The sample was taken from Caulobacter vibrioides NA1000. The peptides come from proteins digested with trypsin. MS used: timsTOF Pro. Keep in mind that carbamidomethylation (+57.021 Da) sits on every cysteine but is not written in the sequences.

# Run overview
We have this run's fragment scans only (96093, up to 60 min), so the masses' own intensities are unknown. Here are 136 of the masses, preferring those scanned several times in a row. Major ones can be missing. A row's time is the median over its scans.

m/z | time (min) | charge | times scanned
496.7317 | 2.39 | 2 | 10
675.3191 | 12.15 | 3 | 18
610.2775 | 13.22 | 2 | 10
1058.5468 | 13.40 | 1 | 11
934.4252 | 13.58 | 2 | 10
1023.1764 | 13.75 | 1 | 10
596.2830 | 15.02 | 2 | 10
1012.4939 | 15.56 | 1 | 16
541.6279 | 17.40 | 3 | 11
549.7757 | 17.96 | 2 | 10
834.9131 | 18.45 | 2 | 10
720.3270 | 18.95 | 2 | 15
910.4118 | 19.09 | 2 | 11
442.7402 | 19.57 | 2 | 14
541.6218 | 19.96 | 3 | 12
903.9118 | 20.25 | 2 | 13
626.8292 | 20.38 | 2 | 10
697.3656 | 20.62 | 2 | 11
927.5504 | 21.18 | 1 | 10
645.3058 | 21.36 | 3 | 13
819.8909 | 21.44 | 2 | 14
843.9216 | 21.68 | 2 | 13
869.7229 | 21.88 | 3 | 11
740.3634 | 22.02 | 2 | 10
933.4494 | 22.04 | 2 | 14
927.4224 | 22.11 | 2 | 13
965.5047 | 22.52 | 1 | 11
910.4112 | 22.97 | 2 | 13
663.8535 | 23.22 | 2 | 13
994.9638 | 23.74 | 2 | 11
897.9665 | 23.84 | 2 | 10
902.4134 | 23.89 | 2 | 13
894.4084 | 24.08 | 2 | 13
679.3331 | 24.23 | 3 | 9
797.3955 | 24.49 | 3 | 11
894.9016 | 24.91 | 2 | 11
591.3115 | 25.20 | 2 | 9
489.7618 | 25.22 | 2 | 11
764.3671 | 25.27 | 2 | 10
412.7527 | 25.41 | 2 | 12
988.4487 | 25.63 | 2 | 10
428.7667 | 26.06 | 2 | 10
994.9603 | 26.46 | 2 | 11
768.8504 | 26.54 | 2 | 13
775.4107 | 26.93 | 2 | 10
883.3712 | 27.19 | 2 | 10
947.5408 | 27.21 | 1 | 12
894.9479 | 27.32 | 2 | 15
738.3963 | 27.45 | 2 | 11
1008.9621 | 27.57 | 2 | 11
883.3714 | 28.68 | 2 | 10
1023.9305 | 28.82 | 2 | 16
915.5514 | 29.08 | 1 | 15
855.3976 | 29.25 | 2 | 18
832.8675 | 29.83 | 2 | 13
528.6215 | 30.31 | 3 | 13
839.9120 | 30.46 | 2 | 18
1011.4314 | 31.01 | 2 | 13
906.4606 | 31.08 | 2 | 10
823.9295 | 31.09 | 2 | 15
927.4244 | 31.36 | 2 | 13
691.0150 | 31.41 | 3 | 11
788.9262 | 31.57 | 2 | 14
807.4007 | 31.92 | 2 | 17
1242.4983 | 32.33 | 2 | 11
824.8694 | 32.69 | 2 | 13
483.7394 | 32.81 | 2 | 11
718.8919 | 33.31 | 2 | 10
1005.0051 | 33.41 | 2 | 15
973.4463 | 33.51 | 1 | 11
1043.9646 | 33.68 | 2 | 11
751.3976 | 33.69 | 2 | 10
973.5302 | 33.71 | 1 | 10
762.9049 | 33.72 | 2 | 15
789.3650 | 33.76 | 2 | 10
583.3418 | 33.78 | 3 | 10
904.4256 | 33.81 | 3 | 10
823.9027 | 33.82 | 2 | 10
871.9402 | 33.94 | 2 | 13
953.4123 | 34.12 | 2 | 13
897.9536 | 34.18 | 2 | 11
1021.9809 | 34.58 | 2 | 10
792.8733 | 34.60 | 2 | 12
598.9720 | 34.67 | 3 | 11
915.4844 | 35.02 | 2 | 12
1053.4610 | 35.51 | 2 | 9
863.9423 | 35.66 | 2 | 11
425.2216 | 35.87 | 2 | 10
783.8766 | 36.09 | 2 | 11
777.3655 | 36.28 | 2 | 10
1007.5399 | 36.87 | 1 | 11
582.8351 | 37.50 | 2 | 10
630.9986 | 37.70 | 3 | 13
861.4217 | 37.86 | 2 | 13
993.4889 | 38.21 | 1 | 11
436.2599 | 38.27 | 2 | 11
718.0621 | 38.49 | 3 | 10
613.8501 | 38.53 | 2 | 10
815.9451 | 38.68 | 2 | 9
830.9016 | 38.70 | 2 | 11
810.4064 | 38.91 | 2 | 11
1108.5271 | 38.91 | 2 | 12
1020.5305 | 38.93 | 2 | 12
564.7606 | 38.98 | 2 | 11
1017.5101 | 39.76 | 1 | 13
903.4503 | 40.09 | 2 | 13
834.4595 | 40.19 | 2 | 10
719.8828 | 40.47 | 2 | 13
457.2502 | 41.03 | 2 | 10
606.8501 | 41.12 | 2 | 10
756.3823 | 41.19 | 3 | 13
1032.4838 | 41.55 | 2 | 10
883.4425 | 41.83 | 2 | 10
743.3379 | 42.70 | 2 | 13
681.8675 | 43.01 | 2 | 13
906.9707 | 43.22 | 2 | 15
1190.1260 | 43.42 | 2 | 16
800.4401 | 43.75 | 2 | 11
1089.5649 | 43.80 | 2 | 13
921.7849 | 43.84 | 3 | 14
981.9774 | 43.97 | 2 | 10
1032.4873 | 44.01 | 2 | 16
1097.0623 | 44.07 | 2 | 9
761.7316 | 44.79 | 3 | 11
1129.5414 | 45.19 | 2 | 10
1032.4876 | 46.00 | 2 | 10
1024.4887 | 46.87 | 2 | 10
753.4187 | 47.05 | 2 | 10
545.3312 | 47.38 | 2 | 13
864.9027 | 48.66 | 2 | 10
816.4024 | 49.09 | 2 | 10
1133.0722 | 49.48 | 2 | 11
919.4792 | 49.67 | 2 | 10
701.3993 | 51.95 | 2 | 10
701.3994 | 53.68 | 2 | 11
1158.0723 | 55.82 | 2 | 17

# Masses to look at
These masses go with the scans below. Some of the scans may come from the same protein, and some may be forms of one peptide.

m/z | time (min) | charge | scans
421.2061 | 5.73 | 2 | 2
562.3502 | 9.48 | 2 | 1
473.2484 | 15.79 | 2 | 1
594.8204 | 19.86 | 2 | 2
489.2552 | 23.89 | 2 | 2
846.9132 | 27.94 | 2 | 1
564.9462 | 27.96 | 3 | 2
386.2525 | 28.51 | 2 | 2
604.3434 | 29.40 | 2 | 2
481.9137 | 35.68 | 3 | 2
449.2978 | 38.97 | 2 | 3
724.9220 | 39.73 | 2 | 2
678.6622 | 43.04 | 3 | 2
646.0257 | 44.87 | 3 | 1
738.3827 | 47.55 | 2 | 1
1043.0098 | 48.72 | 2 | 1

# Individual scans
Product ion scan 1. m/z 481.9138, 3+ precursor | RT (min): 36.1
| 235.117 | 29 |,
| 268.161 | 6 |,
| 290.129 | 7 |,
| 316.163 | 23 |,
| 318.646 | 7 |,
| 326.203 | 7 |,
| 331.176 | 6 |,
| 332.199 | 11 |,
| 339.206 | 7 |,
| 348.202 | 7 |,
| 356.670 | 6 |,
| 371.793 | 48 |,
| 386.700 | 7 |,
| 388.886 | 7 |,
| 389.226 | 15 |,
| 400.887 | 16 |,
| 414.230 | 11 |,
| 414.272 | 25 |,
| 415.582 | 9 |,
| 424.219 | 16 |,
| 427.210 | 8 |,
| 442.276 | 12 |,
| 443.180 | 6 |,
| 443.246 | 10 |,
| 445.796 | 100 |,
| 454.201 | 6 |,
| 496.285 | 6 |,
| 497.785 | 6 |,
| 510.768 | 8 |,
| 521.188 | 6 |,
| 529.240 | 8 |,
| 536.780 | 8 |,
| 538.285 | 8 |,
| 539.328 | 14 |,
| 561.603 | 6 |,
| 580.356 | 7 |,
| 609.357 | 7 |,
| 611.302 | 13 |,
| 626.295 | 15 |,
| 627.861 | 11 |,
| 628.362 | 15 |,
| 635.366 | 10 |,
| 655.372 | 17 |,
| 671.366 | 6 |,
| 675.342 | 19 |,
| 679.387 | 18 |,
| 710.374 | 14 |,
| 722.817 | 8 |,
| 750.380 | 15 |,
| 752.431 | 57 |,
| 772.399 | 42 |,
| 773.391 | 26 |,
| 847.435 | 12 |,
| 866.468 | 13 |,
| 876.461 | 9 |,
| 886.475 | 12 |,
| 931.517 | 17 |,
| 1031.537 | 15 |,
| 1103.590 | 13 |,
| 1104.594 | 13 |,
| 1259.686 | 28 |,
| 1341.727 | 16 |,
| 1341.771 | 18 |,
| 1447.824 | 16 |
Labelled peaks: y4 538.285, y5 675.342, y6 772.399, y6++ 386.700, y7++ 443.246, y9 1103.590, y10+++ 400.887, y9 isotope 1104.594
Suggested sequence: NEPAFLPHIYDK
Assignment confidence: 90%
Source protein: Mg-dependent Dnase TatD (CCNA_01898, A0A0H3C8G2)

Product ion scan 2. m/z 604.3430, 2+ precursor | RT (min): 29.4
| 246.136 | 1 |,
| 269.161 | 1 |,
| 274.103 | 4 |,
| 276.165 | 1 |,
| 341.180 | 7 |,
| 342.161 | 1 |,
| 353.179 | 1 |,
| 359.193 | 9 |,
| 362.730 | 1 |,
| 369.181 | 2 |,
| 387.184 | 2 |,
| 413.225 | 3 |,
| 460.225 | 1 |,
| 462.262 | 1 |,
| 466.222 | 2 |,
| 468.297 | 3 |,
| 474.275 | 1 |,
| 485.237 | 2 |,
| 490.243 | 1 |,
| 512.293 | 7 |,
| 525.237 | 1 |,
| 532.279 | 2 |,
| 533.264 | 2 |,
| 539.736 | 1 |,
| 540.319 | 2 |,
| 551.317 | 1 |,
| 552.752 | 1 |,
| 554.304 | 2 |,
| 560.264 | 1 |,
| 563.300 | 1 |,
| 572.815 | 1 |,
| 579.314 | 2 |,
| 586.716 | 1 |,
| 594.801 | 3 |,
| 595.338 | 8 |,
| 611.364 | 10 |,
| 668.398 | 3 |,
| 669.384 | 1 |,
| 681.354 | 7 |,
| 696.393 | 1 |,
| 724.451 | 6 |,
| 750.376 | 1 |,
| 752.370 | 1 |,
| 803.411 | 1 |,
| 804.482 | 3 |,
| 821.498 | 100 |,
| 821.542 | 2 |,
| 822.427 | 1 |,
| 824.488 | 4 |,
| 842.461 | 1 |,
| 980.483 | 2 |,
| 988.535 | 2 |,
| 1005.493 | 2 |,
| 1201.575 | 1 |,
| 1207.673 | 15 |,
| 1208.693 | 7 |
Labelled peaks: y2 276.165, y3 413.225, y4 512.293, y5 611.364, y6 724.451, y6++ 362.730, y7 821.498, b3 274.103, b4 387.184, b7 696.393, y7-NH3 804.482, b4-H2O 369.181, b5-H2O 466.222, b6-H2O 579.314, a4 359.193, a7 668.398, precursor-H2O++ 595.338, precursor 1207.673
Suggested sequence: ESGLPLVVHTR
Assignment confidence: 99%
Source protein: Mg-dependent Dnase TatD (CCNA_01898, A0A0H3C8G2)

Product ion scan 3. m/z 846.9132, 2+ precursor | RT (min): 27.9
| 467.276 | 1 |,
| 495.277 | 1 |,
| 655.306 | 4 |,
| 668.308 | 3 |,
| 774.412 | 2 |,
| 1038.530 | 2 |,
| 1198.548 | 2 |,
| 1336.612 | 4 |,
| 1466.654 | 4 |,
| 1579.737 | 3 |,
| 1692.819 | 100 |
Labelled peaks: y8 774.412, y10 1038.530, y11 1198.548, y12++ 668.308, y13 1466.654, y14 1579.737, b4 495.277, b5 655.306, precursor 1692.819
Suggested sequence: ILMHCYTSGAELAAR
Assignment confidence: 90%
Source protein: Mg-dependent Dnase TatD (CCNA_01898, A0A0H3C8G2)

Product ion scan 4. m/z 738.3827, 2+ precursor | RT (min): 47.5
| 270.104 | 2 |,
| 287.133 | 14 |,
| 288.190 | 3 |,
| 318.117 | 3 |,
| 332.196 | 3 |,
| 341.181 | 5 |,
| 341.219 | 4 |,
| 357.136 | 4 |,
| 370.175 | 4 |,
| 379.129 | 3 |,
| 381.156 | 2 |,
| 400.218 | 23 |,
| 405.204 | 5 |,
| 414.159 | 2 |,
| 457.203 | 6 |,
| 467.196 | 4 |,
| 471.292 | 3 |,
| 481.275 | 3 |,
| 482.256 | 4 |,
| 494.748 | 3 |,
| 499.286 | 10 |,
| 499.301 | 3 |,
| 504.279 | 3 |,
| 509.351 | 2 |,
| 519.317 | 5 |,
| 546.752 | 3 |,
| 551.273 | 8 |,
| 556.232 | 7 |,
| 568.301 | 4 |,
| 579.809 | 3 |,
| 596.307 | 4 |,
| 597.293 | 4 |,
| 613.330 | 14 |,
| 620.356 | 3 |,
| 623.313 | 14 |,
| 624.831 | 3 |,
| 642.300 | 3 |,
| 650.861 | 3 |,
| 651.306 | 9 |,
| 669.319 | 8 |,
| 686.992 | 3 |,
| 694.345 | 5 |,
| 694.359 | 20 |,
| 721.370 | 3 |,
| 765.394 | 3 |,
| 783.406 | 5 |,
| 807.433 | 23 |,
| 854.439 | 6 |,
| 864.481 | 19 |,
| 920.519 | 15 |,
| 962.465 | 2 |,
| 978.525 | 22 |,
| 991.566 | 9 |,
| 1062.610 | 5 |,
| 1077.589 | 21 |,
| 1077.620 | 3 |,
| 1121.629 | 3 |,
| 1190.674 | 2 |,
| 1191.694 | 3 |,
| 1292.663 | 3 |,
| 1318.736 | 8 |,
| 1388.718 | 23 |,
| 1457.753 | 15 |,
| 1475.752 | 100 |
Labelled peaks: y3 405.204, y5 623.313, y6 694.345, y7 807.433, y8 920.519, y9 991.566, y10 1062.610, y14 1388.718, b4 357.136, b5 414.159, b7 556.232, b8 669.319, b6-H2O 467.196, b8-H2O 651.306, precursor 1475.752
Suggested sequence: SPGDGAALLAAFETR
Assignment confidence: 99%
Source protein: Bifunctional protein HldE (hldE, Q9A2C5)

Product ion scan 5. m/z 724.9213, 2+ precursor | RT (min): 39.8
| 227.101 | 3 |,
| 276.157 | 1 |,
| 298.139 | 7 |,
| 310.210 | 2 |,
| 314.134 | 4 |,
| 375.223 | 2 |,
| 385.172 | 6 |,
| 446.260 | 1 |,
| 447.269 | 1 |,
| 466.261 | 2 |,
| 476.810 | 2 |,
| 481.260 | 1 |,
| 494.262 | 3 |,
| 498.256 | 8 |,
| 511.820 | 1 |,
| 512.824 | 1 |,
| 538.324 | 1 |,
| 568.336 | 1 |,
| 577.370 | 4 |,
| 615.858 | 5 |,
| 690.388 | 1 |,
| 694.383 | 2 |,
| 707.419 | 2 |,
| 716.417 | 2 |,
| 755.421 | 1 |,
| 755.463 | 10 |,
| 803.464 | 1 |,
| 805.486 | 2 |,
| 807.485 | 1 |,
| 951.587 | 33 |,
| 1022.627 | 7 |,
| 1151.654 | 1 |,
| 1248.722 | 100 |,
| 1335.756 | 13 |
Labelled peaks: y2 276.157, y3 375.223, y4 446.260, y7 755.463, y9 951.587, y10 1022.627, y10++ 511.820, y11 1151.654, y12 1248.722, y13 1335.756, b5 498.256, b7 694.383, y12-H2O++ 615.858, precursor-NH3++ 716.417, internal-PE 227.101, internal-PEA 298.139, internal-SPE 314.134, internal-SPEA 385.172, internal-PEAPV 494.262, internal-PVPVIA 577.370
Suggested sequence: ISPEAPVPVIAVEK
Assignment confidence: 99%
Source protein: Bifunctional protein HldE (hldE, Q9A2C5)

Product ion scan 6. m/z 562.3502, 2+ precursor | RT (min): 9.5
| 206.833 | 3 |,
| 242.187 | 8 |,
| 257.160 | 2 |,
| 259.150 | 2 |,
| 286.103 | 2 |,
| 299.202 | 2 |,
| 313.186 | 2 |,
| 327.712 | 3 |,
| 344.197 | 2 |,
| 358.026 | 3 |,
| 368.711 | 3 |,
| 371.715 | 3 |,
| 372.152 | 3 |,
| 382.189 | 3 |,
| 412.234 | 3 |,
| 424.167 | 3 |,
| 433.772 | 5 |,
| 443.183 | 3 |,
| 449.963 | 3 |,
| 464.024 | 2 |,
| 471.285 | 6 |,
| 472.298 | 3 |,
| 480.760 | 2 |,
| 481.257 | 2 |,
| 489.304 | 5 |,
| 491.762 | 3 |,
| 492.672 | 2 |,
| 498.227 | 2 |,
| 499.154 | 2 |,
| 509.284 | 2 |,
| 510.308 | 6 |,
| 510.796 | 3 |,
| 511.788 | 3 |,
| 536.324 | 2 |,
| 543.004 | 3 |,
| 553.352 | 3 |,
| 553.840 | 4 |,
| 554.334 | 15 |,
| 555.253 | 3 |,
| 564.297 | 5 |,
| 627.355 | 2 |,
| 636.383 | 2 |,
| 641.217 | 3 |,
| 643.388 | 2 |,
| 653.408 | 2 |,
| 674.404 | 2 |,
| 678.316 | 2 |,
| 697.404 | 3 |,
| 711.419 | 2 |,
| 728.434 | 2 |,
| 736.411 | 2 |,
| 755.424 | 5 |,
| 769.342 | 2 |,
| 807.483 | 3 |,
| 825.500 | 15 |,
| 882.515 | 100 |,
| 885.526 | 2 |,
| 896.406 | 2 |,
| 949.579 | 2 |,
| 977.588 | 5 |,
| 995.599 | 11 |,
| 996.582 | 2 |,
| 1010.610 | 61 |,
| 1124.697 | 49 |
Labelled peaks: y4 471.285, y6 728.434, y7 825.500, y8 882.515, y9 1010.610, b2 242.187, b3 299.202, b6 653.408, b9 977.588, b9++ 489.304, y2-H2O 257.160, y6-NH3 711.419, y7-H2O 807.483, b6-NH3 636.383, precursor-H2O++ 553.352, precursor-NH3++ 553.840
Suggested sequence: LKGPTRPVQK
Assignment confidence: 99%
Source protein: Bifunctional protein HldE (hldE, Q9A2C5)

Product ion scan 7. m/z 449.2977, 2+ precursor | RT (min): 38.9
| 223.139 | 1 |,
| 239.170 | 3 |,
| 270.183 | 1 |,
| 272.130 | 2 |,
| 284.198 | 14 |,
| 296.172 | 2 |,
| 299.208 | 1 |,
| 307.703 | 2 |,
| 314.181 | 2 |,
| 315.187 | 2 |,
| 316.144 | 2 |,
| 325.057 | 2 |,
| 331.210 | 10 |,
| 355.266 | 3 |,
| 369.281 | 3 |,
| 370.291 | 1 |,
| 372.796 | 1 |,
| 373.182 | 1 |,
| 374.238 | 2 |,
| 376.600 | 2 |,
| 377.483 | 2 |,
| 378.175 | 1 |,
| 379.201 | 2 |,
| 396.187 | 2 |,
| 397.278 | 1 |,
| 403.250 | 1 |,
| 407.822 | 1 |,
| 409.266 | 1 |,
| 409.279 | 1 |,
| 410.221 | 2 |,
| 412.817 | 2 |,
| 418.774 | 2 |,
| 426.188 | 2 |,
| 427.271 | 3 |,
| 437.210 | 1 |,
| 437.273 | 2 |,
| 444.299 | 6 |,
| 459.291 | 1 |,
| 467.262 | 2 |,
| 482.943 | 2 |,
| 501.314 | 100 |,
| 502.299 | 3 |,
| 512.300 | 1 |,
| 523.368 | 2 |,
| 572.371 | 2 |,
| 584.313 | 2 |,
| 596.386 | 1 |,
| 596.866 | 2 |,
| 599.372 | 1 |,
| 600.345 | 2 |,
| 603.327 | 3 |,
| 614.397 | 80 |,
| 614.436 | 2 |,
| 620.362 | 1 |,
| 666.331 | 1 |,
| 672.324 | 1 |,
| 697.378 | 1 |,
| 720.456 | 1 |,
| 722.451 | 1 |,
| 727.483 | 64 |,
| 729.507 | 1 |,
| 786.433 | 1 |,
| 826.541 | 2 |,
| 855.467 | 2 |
Labelled peaks: y3 331.210, y4 444.299, y5 501.314, y6 614.397, y6++ 307.703, y7 727.483, y8 826.541, b3 284.198, b4 397.278, y3-NH3 314.181, y4-NH3 427.271, internal-GLV 270.183
Suggested sequence: AVLIGLVGR
Assignment confidence: 99%
Source protein: Bifunctional protein HldE (hldE, Q9A2C5)

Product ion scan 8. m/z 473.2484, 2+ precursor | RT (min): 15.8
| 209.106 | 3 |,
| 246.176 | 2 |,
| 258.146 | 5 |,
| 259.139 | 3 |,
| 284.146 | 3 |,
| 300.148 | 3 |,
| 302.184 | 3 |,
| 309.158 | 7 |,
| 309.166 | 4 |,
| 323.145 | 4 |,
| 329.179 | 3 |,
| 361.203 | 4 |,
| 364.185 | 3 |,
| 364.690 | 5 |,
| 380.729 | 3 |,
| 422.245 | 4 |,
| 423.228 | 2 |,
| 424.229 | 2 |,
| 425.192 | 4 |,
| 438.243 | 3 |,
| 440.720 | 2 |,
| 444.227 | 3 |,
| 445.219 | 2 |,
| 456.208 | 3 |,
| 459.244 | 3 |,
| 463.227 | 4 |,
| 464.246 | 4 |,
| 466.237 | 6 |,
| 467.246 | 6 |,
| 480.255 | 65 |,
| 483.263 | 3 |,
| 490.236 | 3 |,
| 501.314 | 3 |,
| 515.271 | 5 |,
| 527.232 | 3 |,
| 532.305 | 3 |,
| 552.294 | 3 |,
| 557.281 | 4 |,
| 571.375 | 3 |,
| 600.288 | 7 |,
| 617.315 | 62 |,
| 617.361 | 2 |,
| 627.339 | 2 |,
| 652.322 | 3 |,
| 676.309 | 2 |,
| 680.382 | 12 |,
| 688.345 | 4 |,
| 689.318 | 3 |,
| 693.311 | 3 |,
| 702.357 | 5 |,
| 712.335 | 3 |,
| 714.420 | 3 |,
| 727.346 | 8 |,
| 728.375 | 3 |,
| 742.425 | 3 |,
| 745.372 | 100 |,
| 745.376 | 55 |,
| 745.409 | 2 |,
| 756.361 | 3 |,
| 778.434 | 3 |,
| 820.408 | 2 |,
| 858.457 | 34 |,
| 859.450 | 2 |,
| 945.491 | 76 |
Labelled peaks: y3 423.228, y4 480.255, y5 617.315, y5++ 309.158, y6 688.345, y7 745.376, y8 858.457, b3 258.146, b4 329.179, b5 466.237, y2-NH3 259.139, y4-NH3 463.227, y5-NH3 600.288, y7-H2O 727.346, y7-H2O++ 364.185, b7-H2O 652.322, a5 438.243, precursor-H2O++ 464.246, precursor 945.491, internal-GAHG 323.145
Suggested sequence: SLGAHGFTR
Assignment confidence: 99%
Source protein: Creatinine amidohydrolase family protein (CCNA_03693, A0A0H3CFN8)

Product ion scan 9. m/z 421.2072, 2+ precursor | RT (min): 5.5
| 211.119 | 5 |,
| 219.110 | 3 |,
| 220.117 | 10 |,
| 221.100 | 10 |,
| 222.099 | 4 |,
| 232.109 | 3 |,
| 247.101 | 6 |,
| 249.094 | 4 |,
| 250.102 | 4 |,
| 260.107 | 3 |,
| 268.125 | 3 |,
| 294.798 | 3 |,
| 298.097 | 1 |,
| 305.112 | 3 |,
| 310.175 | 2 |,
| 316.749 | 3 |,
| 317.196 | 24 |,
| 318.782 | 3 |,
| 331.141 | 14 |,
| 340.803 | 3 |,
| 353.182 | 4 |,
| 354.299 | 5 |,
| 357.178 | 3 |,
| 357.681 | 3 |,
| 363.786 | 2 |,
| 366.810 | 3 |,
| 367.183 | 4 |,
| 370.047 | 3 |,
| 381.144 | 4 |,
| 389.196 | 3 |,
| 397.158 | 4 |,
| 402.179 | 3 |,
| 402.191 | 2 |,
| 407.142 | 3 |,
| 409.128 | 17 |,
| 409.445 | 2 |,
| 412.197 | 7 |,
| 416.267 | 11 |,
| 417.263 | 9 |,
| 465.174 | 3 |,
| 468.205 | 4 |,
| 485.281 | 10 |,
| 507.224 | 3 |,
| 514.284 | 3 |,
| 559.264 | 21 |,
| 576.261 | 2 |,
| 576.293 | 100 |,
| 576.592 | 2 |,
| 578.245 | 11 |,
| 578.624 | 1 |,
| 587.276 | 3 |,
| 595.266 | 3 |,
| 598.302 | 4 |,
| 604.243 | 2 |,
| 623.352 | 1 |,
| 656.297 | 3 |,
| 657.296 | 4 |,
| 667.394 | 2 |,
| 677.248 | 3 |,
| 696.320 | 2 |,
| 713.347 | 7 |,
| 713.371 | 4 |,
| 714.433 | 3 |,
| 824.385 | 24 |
Labelled peaks: y3 317.196, y4 416.267, y5 576.293, y6 713.347, y6++ 357.178, y5-NH3 559.264, y6-NH3 696.320, b2-NH3 249.094, b3-NH3 409.128, b5-H2O 578.245, precursor-H2O++ 412.197, internal-CV 260.107, internal-HC 298.097, internal-CVAA 402.179, internal-HCVA 468.205
Suggested sequence: QHCVAAR
Assignment confidence: 95%
Source protein: Mg-dependent Dnase TatD (CCNA_01898, A0A0H3C8G2)

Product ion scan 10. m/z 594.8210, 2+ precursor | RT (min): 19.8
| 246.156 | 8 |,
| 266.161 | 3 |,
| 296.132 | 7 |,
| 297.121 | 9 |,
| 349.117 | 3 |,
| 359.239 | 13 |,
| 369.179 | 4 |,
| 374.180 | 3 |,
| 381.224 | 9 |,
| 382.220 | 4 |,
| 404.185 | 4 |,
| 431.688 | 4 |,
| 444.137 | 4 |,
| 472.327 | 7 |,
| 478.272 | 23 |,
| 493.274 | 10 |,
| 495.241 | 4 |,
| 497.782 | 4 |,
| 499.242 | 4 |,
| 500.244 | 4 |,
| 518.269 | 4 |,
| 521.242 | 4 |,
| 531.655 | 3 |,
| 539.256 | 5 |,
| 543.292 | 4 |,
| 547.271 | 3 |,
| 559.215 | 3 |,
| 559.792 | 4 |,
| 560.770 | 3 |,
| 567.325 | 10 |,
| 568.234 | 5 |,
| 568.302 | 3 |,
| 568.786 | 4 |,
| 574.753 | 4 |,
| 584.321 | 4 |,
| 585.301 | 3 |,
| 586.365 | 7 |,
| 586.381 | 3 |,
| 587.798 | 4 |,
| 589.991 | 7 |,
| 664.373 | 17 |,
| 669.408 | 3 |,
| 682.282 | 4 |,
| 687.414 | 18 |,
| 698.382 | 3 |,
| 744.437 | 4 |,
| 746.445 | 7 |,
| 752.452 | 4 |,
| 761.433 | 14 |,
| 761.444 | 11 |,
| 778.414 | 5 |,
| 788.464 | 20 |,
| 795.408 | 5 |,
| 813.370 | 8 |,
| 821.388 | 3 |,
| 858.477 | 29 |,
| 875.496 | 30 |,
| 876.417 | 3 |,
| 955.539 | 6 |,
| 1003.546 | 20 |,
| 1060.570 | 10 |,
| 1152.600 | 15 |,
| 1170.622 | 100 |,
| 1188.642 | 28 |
Labelled peaks: y2 246.156, y3 359.239, y4 472.327, y5 586.365, y6 687.414, y7 788.464, y8 875.496, y9 1003.546, y10 1060.570, y6-H2O 669.408, y8-NH3 858.477, y9-H2O++ 493.274, b3-H2O 296.132, b3-NH3 297.121, b8-NH3 813.370
Suggested sequence: QGQSTTNLIAR
Assignment confidence: 99%
Source protein: Bifunctional protein HldE (hldE, Q9A2C5)
Another precursor seems to contribute: YAPPPPPPPTR [z=2] - y5 567.325, y6 664.373, y7 761.433, y9 955.539

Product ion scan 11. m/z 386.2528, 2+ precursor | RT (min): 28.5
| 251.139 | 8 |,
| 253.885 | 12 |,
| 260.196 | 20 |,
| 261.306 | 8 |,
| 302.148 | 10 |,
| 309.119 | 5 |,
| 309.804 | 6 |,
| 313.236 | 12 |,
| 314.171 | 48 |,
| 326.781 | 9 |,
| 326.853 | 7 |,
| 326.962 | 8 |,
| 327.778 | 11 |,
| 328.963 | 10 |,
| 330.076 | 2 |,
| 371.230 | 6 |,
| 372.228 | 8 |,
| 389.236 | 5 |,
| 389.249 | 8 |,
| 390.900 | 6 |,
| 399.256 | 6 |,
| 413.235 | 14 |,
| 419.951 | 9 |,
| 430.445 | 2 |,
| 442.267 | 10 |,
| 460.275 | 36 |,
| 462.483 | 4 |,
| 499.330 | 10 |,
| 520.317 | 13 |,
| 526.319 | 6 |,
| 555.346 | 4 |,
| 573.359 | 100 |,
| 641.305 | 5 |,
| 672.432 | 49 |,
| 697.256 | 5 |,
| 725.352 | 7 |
Labelled peaks: y2 260.196, y3 389.236, y4 460.275, y5 573.359, y6 672.432, y3-H2O 371.230, y4-H2O 442.267, y5-H2O 555.346, internal-LAE 314.171
Suggested sequence: VVLAELK
Assignment confidence: 99%
Source protein: Bifunctional protein HldE (hldE, Q9A2C5)

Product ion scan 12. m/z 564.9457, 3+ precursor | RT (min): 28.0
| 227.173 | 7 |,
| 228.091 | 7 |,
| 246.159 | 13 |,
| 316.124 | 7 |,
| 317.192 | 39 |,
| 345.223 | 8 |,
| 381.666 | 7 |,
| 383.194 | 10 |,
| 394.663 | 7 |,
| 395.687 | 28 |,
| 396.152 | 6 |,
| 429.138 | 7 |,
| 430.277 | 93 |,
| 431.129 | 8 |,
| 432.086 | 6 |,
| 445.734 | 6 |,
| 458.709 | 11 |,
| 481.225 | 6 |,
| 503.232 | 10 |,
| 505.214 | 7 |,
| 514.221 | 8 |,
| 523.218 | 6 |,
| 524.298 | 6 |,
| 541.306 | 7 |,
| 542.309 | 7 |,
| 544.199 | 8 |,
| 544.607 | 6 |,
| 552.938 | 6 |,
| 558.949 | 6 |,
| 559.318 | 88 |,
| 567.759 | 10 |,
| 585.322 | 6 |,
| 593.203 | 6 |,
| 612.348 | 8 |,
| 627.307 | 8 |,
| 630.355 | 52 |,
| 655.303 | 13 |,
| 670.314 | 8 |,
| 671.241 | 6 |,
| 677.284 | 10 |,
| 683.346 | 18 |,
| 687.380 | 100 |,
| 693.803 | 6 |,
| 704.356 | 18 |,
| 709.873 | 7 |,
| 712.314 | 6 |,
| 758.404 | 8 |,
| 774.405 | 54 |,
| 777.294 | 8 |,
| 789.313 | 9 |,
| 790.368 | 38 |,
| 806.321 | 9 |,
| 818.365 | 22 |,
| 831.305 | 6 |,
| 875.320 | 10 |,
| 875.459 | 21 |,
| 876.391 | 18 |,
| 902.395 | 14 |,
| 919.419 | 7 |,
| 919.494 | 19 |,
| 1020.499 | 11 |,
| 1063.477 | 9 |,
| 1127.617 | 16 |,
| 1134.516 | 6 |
Labelled peaks: y2 246.159, y3 317.192, y4 430.277, y5 559.318, y6 630.355, y7 687.380, y8 774.405, y9 875.459, y14++ 790.368, b2 227.173, b5 655.303, b6 818.365, b7 919.419, b9 1063.477, b10 1134.516, b10++ 567.759, y5-H2O 541.306, y6-H2O 612.348, y10-H2O 1020.499, a5 627.307, precursor-H2O+++ 558.949, internal-MHC 429.138
Suggested sequence: ILMHCYTSGAELAAR
Assignment confidence: 99%
Source protein: Mg-dependent Dnase TatD (CCNA_01898, A0A0H3C8G2)

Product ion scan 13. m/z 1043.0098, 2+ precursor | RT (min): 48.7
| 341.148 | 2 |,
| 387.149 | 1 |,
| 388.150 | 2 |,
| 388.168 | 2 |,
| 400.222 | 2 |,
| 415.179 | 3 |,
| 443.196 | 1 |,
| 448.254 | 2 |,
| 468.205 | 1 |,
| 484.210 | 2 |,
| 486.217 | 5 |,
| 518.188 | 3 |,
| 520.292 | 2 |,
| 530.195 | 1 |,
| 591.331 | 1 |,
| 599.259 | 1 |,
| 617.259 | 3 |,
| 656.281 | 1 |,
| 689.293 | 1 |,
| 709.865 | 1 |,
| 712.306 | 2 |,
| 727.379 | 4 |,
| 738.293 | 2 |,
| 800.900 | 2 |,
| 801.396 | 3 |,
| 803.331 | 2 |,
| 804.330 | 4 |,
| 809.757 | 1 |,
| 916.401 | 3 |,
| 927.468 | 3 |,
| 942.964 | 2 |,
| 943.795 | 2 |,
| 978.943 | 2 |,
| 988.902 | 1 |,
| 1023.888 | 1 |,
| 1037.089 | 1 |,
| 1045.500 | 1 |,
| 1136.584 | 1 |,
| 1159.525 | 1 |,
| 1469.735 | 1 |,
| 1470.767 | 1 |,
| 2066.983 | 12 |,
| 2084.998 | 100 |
Labelled peaks: y4 448.254, y7 727.379, y9 927.468, y18++ 942.964, b4 387.149, b5 486.217, b6 617.259, b8 803.331, b9 916.401, b5-H2O 468.205, b6-H2O 599.259, b7-H2O 656.281, precursor 2084.998
Suggested sequence: EADAVMGEILEAEHAAGPFK
Assignment confidence: 90%
Source protein: Mg-dependent Dnase TatD (CCNA_01898, A0A0H3C8G2)

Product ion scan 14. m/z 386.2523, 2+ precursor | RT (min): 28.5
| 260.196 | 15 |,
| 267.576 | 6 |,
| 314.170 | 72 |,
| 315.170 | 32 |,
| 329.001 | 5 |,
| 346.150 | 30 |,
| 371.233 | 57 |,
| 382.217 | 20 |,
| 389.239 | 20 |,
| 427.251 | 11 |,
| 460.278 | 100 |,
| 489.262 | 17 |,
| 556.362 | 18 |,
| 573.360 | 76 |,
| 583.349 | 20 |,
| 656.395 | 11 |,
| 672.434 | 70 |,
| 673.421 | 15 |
The same precursor as scan 11 and at about the same time. Shared peaks include that scan's y2, y3, y4, y5 and y6.
Labelled peaks: y2 260.196, y3 389.239, y4 460.278, y5 573.360, y6 672.434, y3-H2O 371.233, internal-LAE 314.170
Suggested sequence: VVLAELK
Assignment confidence: 99%
Source protein: Bifunctional protein HldE (hldE, Q9A2C5)

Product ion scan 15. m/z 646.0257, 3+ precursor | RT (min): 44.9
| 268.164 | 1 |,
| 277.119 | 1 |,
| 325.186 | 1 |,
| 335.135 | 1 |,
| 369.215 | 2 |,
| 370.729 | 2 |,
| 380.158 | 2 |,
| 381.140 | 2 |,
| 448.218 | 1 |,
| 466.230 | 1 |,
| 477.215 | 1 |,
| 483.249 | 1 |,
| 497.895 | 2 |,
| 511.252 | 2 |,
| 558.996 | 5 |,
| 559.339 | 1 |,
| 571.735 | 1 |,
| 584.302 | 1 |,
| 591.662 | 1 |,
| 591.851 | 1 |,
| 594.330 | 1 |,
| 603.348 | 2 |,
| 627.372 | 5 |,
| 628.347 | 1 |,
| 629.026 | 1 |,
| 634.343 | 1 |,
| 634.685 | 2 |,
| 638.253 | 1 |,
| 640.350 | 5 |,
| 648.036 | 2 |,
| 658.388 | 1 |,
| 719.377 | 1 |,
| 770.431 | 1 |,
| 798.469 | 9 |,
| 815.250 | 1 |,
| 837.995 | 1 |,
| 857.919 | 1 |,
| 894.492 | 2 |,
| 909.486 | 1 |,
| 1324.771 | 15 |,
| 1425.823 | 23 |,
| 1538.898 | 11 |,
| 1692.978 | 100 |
Labelled peaks: y5 627.372, y6++ 370.729, y10++ 591.851, y12 1324.771, y13 1425.823, y14 1538.898, y15++ 798.469, y16 1692.978, b5 511.252, y16-H2O++ 837.995, b4-H2O 380.158, b4-NH3 381.140, precursor-NH3+++ 640.350, internal-PGL 268.164, internal-PGLT 369.215
Suggested sequence: ENPGLTAATLVELAQRPR
Assignment confidence: 90%
Source protein: Mg-dependent Dnase TatD (CCNA_01898, A0A0H3C8G2)

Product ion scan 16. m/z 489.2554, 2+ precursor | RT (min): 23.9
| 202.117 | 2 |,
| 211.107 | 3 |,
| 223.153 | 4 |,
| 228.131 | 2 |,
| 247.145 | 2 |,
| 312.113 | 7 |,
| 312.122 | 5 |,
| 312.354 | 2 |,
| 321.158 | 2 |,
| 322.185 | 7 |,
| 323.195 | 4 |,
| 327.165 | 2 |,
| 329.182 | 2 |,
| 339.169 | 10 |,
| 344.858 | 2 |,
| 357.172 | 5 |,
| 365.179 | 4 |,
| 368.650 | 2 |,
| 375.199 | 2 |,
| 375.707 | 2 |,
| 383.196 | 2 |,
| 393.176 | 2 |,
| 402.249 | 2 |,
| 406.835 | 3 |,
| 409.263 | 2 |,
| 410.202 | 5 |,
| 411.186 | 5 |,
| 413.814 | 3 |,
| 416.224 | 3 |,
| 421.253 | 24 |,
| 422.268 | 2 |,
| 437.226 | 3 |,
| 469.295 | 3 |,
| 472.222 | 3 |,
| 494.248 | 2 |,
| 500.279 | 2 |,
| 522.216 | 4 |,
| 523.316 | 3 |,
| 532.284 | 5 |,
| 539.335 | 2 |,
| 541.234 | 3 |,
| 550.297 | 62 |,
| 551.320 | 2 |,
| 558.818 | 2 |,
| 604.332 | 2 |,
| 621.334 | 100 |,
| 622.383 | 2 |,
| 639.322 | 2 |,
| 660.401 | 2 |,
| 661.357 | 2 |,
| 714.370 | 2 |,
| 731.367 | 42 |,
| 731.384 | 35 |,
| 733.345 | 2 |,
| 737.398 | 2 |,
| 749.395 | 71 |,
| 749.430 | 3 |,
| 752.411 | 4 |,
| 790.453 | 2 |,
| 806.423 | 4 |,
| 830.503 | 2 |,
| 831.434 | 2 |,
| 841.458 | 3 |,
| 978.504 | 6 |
Labelled peaks: y2 322.185, y3 421.253, y4 550.297, y5 621.334, y6 749.395, y6++ 375.199, b3 357.172, y4-H2O 532.284, y6-H2O 731.384, y7-NH3 831.434, y7-NH3++ 416.224, b2-H2O 211.107, b3-H2O 339.169, b4-H2O 410.202, b4-NH3 411.186, a3 329.182, internal-VQ 228.131, internal-VF 247.145
Suggested sequence: EVQAEVFR
Assignment confidence: 99%
Source protein: Mg-dependent Dnase TatD (CCNA_01898, A0A0H3C8G2)

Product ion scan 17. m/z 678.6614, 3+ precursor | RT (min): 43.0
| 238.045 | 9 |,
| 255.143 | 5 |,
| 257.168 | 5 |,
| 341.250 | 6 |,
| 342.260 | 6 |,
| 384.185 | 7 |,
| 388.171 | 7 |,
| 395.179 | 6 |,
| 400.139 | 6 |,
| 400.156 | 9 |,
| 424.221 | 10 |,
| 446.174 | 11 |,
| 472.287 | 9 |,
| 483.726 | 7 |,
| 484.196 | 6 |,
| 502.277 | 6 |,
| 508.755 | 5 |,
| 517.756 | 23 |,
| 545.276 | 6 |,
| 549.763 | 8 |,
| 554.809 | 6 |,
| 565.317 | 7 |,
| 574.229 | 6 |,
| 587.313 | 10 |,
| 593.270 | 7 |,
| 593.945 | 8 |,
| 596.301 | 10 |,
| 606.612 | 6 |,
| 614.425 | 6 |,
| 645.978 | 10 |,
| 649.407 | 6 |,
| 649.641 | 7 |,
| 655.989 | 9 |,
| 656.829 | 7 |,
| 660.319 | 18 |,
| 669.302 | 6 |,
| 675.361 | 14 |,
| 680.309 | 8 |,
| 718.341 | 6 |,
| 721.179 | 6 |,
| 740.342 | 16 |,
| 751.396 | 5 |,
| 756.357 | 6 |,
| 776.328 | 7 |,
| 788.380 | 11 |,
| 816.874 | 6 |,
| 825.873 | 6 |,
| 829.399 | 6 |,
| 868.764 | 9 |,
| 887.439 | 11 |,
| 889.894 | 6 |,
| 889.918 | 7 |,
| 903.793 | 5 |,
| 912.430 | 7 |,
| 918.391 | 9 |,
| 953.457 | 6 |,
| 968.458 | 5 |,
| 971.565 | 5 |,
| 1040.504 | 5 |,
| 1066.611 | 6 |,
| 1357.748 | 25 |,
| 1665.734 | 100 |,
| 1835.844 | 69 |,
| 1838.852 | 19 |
Labelled peaks: y4 472.287, y5 587.313, y7 887.439, y8++ 517.756, y11++ 660.319, y12++ 740.342, y14 1665.734, y15++ 889.918, y16 1835.844, y2-NH3 255.143, y8-H2O++ 508.755, b15-H2O++ 829.399
Suggested sequence: VVGIGECGLDFHYDLSPR
Assignment confidence: 99%
Source protein: Mg-dependent Dnase TatD (CCNA_01898, A0A0H3C8G2)

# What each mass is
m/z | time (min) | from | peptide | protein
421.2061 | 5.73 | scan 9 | QHCVAAR | Mg-dependent Dnase TatD (A0A0H3C8G2)
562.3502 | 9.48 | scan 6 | LKGPTRPVQK | hldE
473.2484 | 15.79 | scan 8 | SLGAHGFTR | Creatinine amidohydrolase family protein (A0A0H3CFN8)
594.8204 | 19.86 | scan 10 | QGQSTTNLIAR | hldE
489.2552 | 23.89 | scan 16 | EVQAEVFR | Mg-dependent Dnase TatD (A0A0H3C8G2)
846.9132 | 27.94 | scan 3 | ILMHCYTSGAELAAR | Mg-dependent Dnase TatD (A0A0H3C8G2)
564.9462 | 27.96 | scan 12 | ILMHCYTSGAELAAR | Mg-dependent Dnase TatD (A0A0H3C8G2)
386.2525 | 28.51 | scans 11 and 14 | VVLAELK | hldE
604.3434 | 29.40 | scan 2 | ESGLPLVVHTR | Mg-dependent Dnase TatD (A0A0H3C8G2)
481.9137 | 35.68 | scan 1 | NEPAFLPHIYDK | Mg-dependent Dnase TatD (A0A0H3C8G2)
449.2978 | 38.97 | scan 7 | AVLIGLVGR | hldE
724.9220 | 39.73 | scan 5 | ISPEAPVPVIAVEK | hldE
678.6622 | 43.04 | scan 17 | VVGIGECGLDFHYDLSPR | Mg-dependent Dnase TatD (A0A0H3C8G2)
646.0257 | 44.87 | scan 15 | ENPGLTAATLVELAQRPR | Mg-dependent Dnase TatD (A0A0H3C8G2)
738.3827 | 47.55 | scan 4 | SPGDGAALLAAFETR | hldE
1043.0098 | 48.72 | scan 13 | EADAVMGEILEAEHAAGPFK | Mg-dependent Dnase TatD (A0A0H3C8G2)

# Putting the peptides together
- Scans 1, 2, 3, 9, 12, 13, 15, 16 and 17: 8 peptides of Mg-dependent Dnase TatD (CCNA_01898, A0A0H3C8G2). These scans cover residues 72-168 and 221-232 of its 262 residues.
- Scans 4, 5, 6, 7, 10, 11 and 14: 6 peptides of Bifunctional protein HldE (hldE, Q9A2C5). These scans cover residues 36-49, 71-79, 130-144, 393-402 and 463-480 of its 483 residues.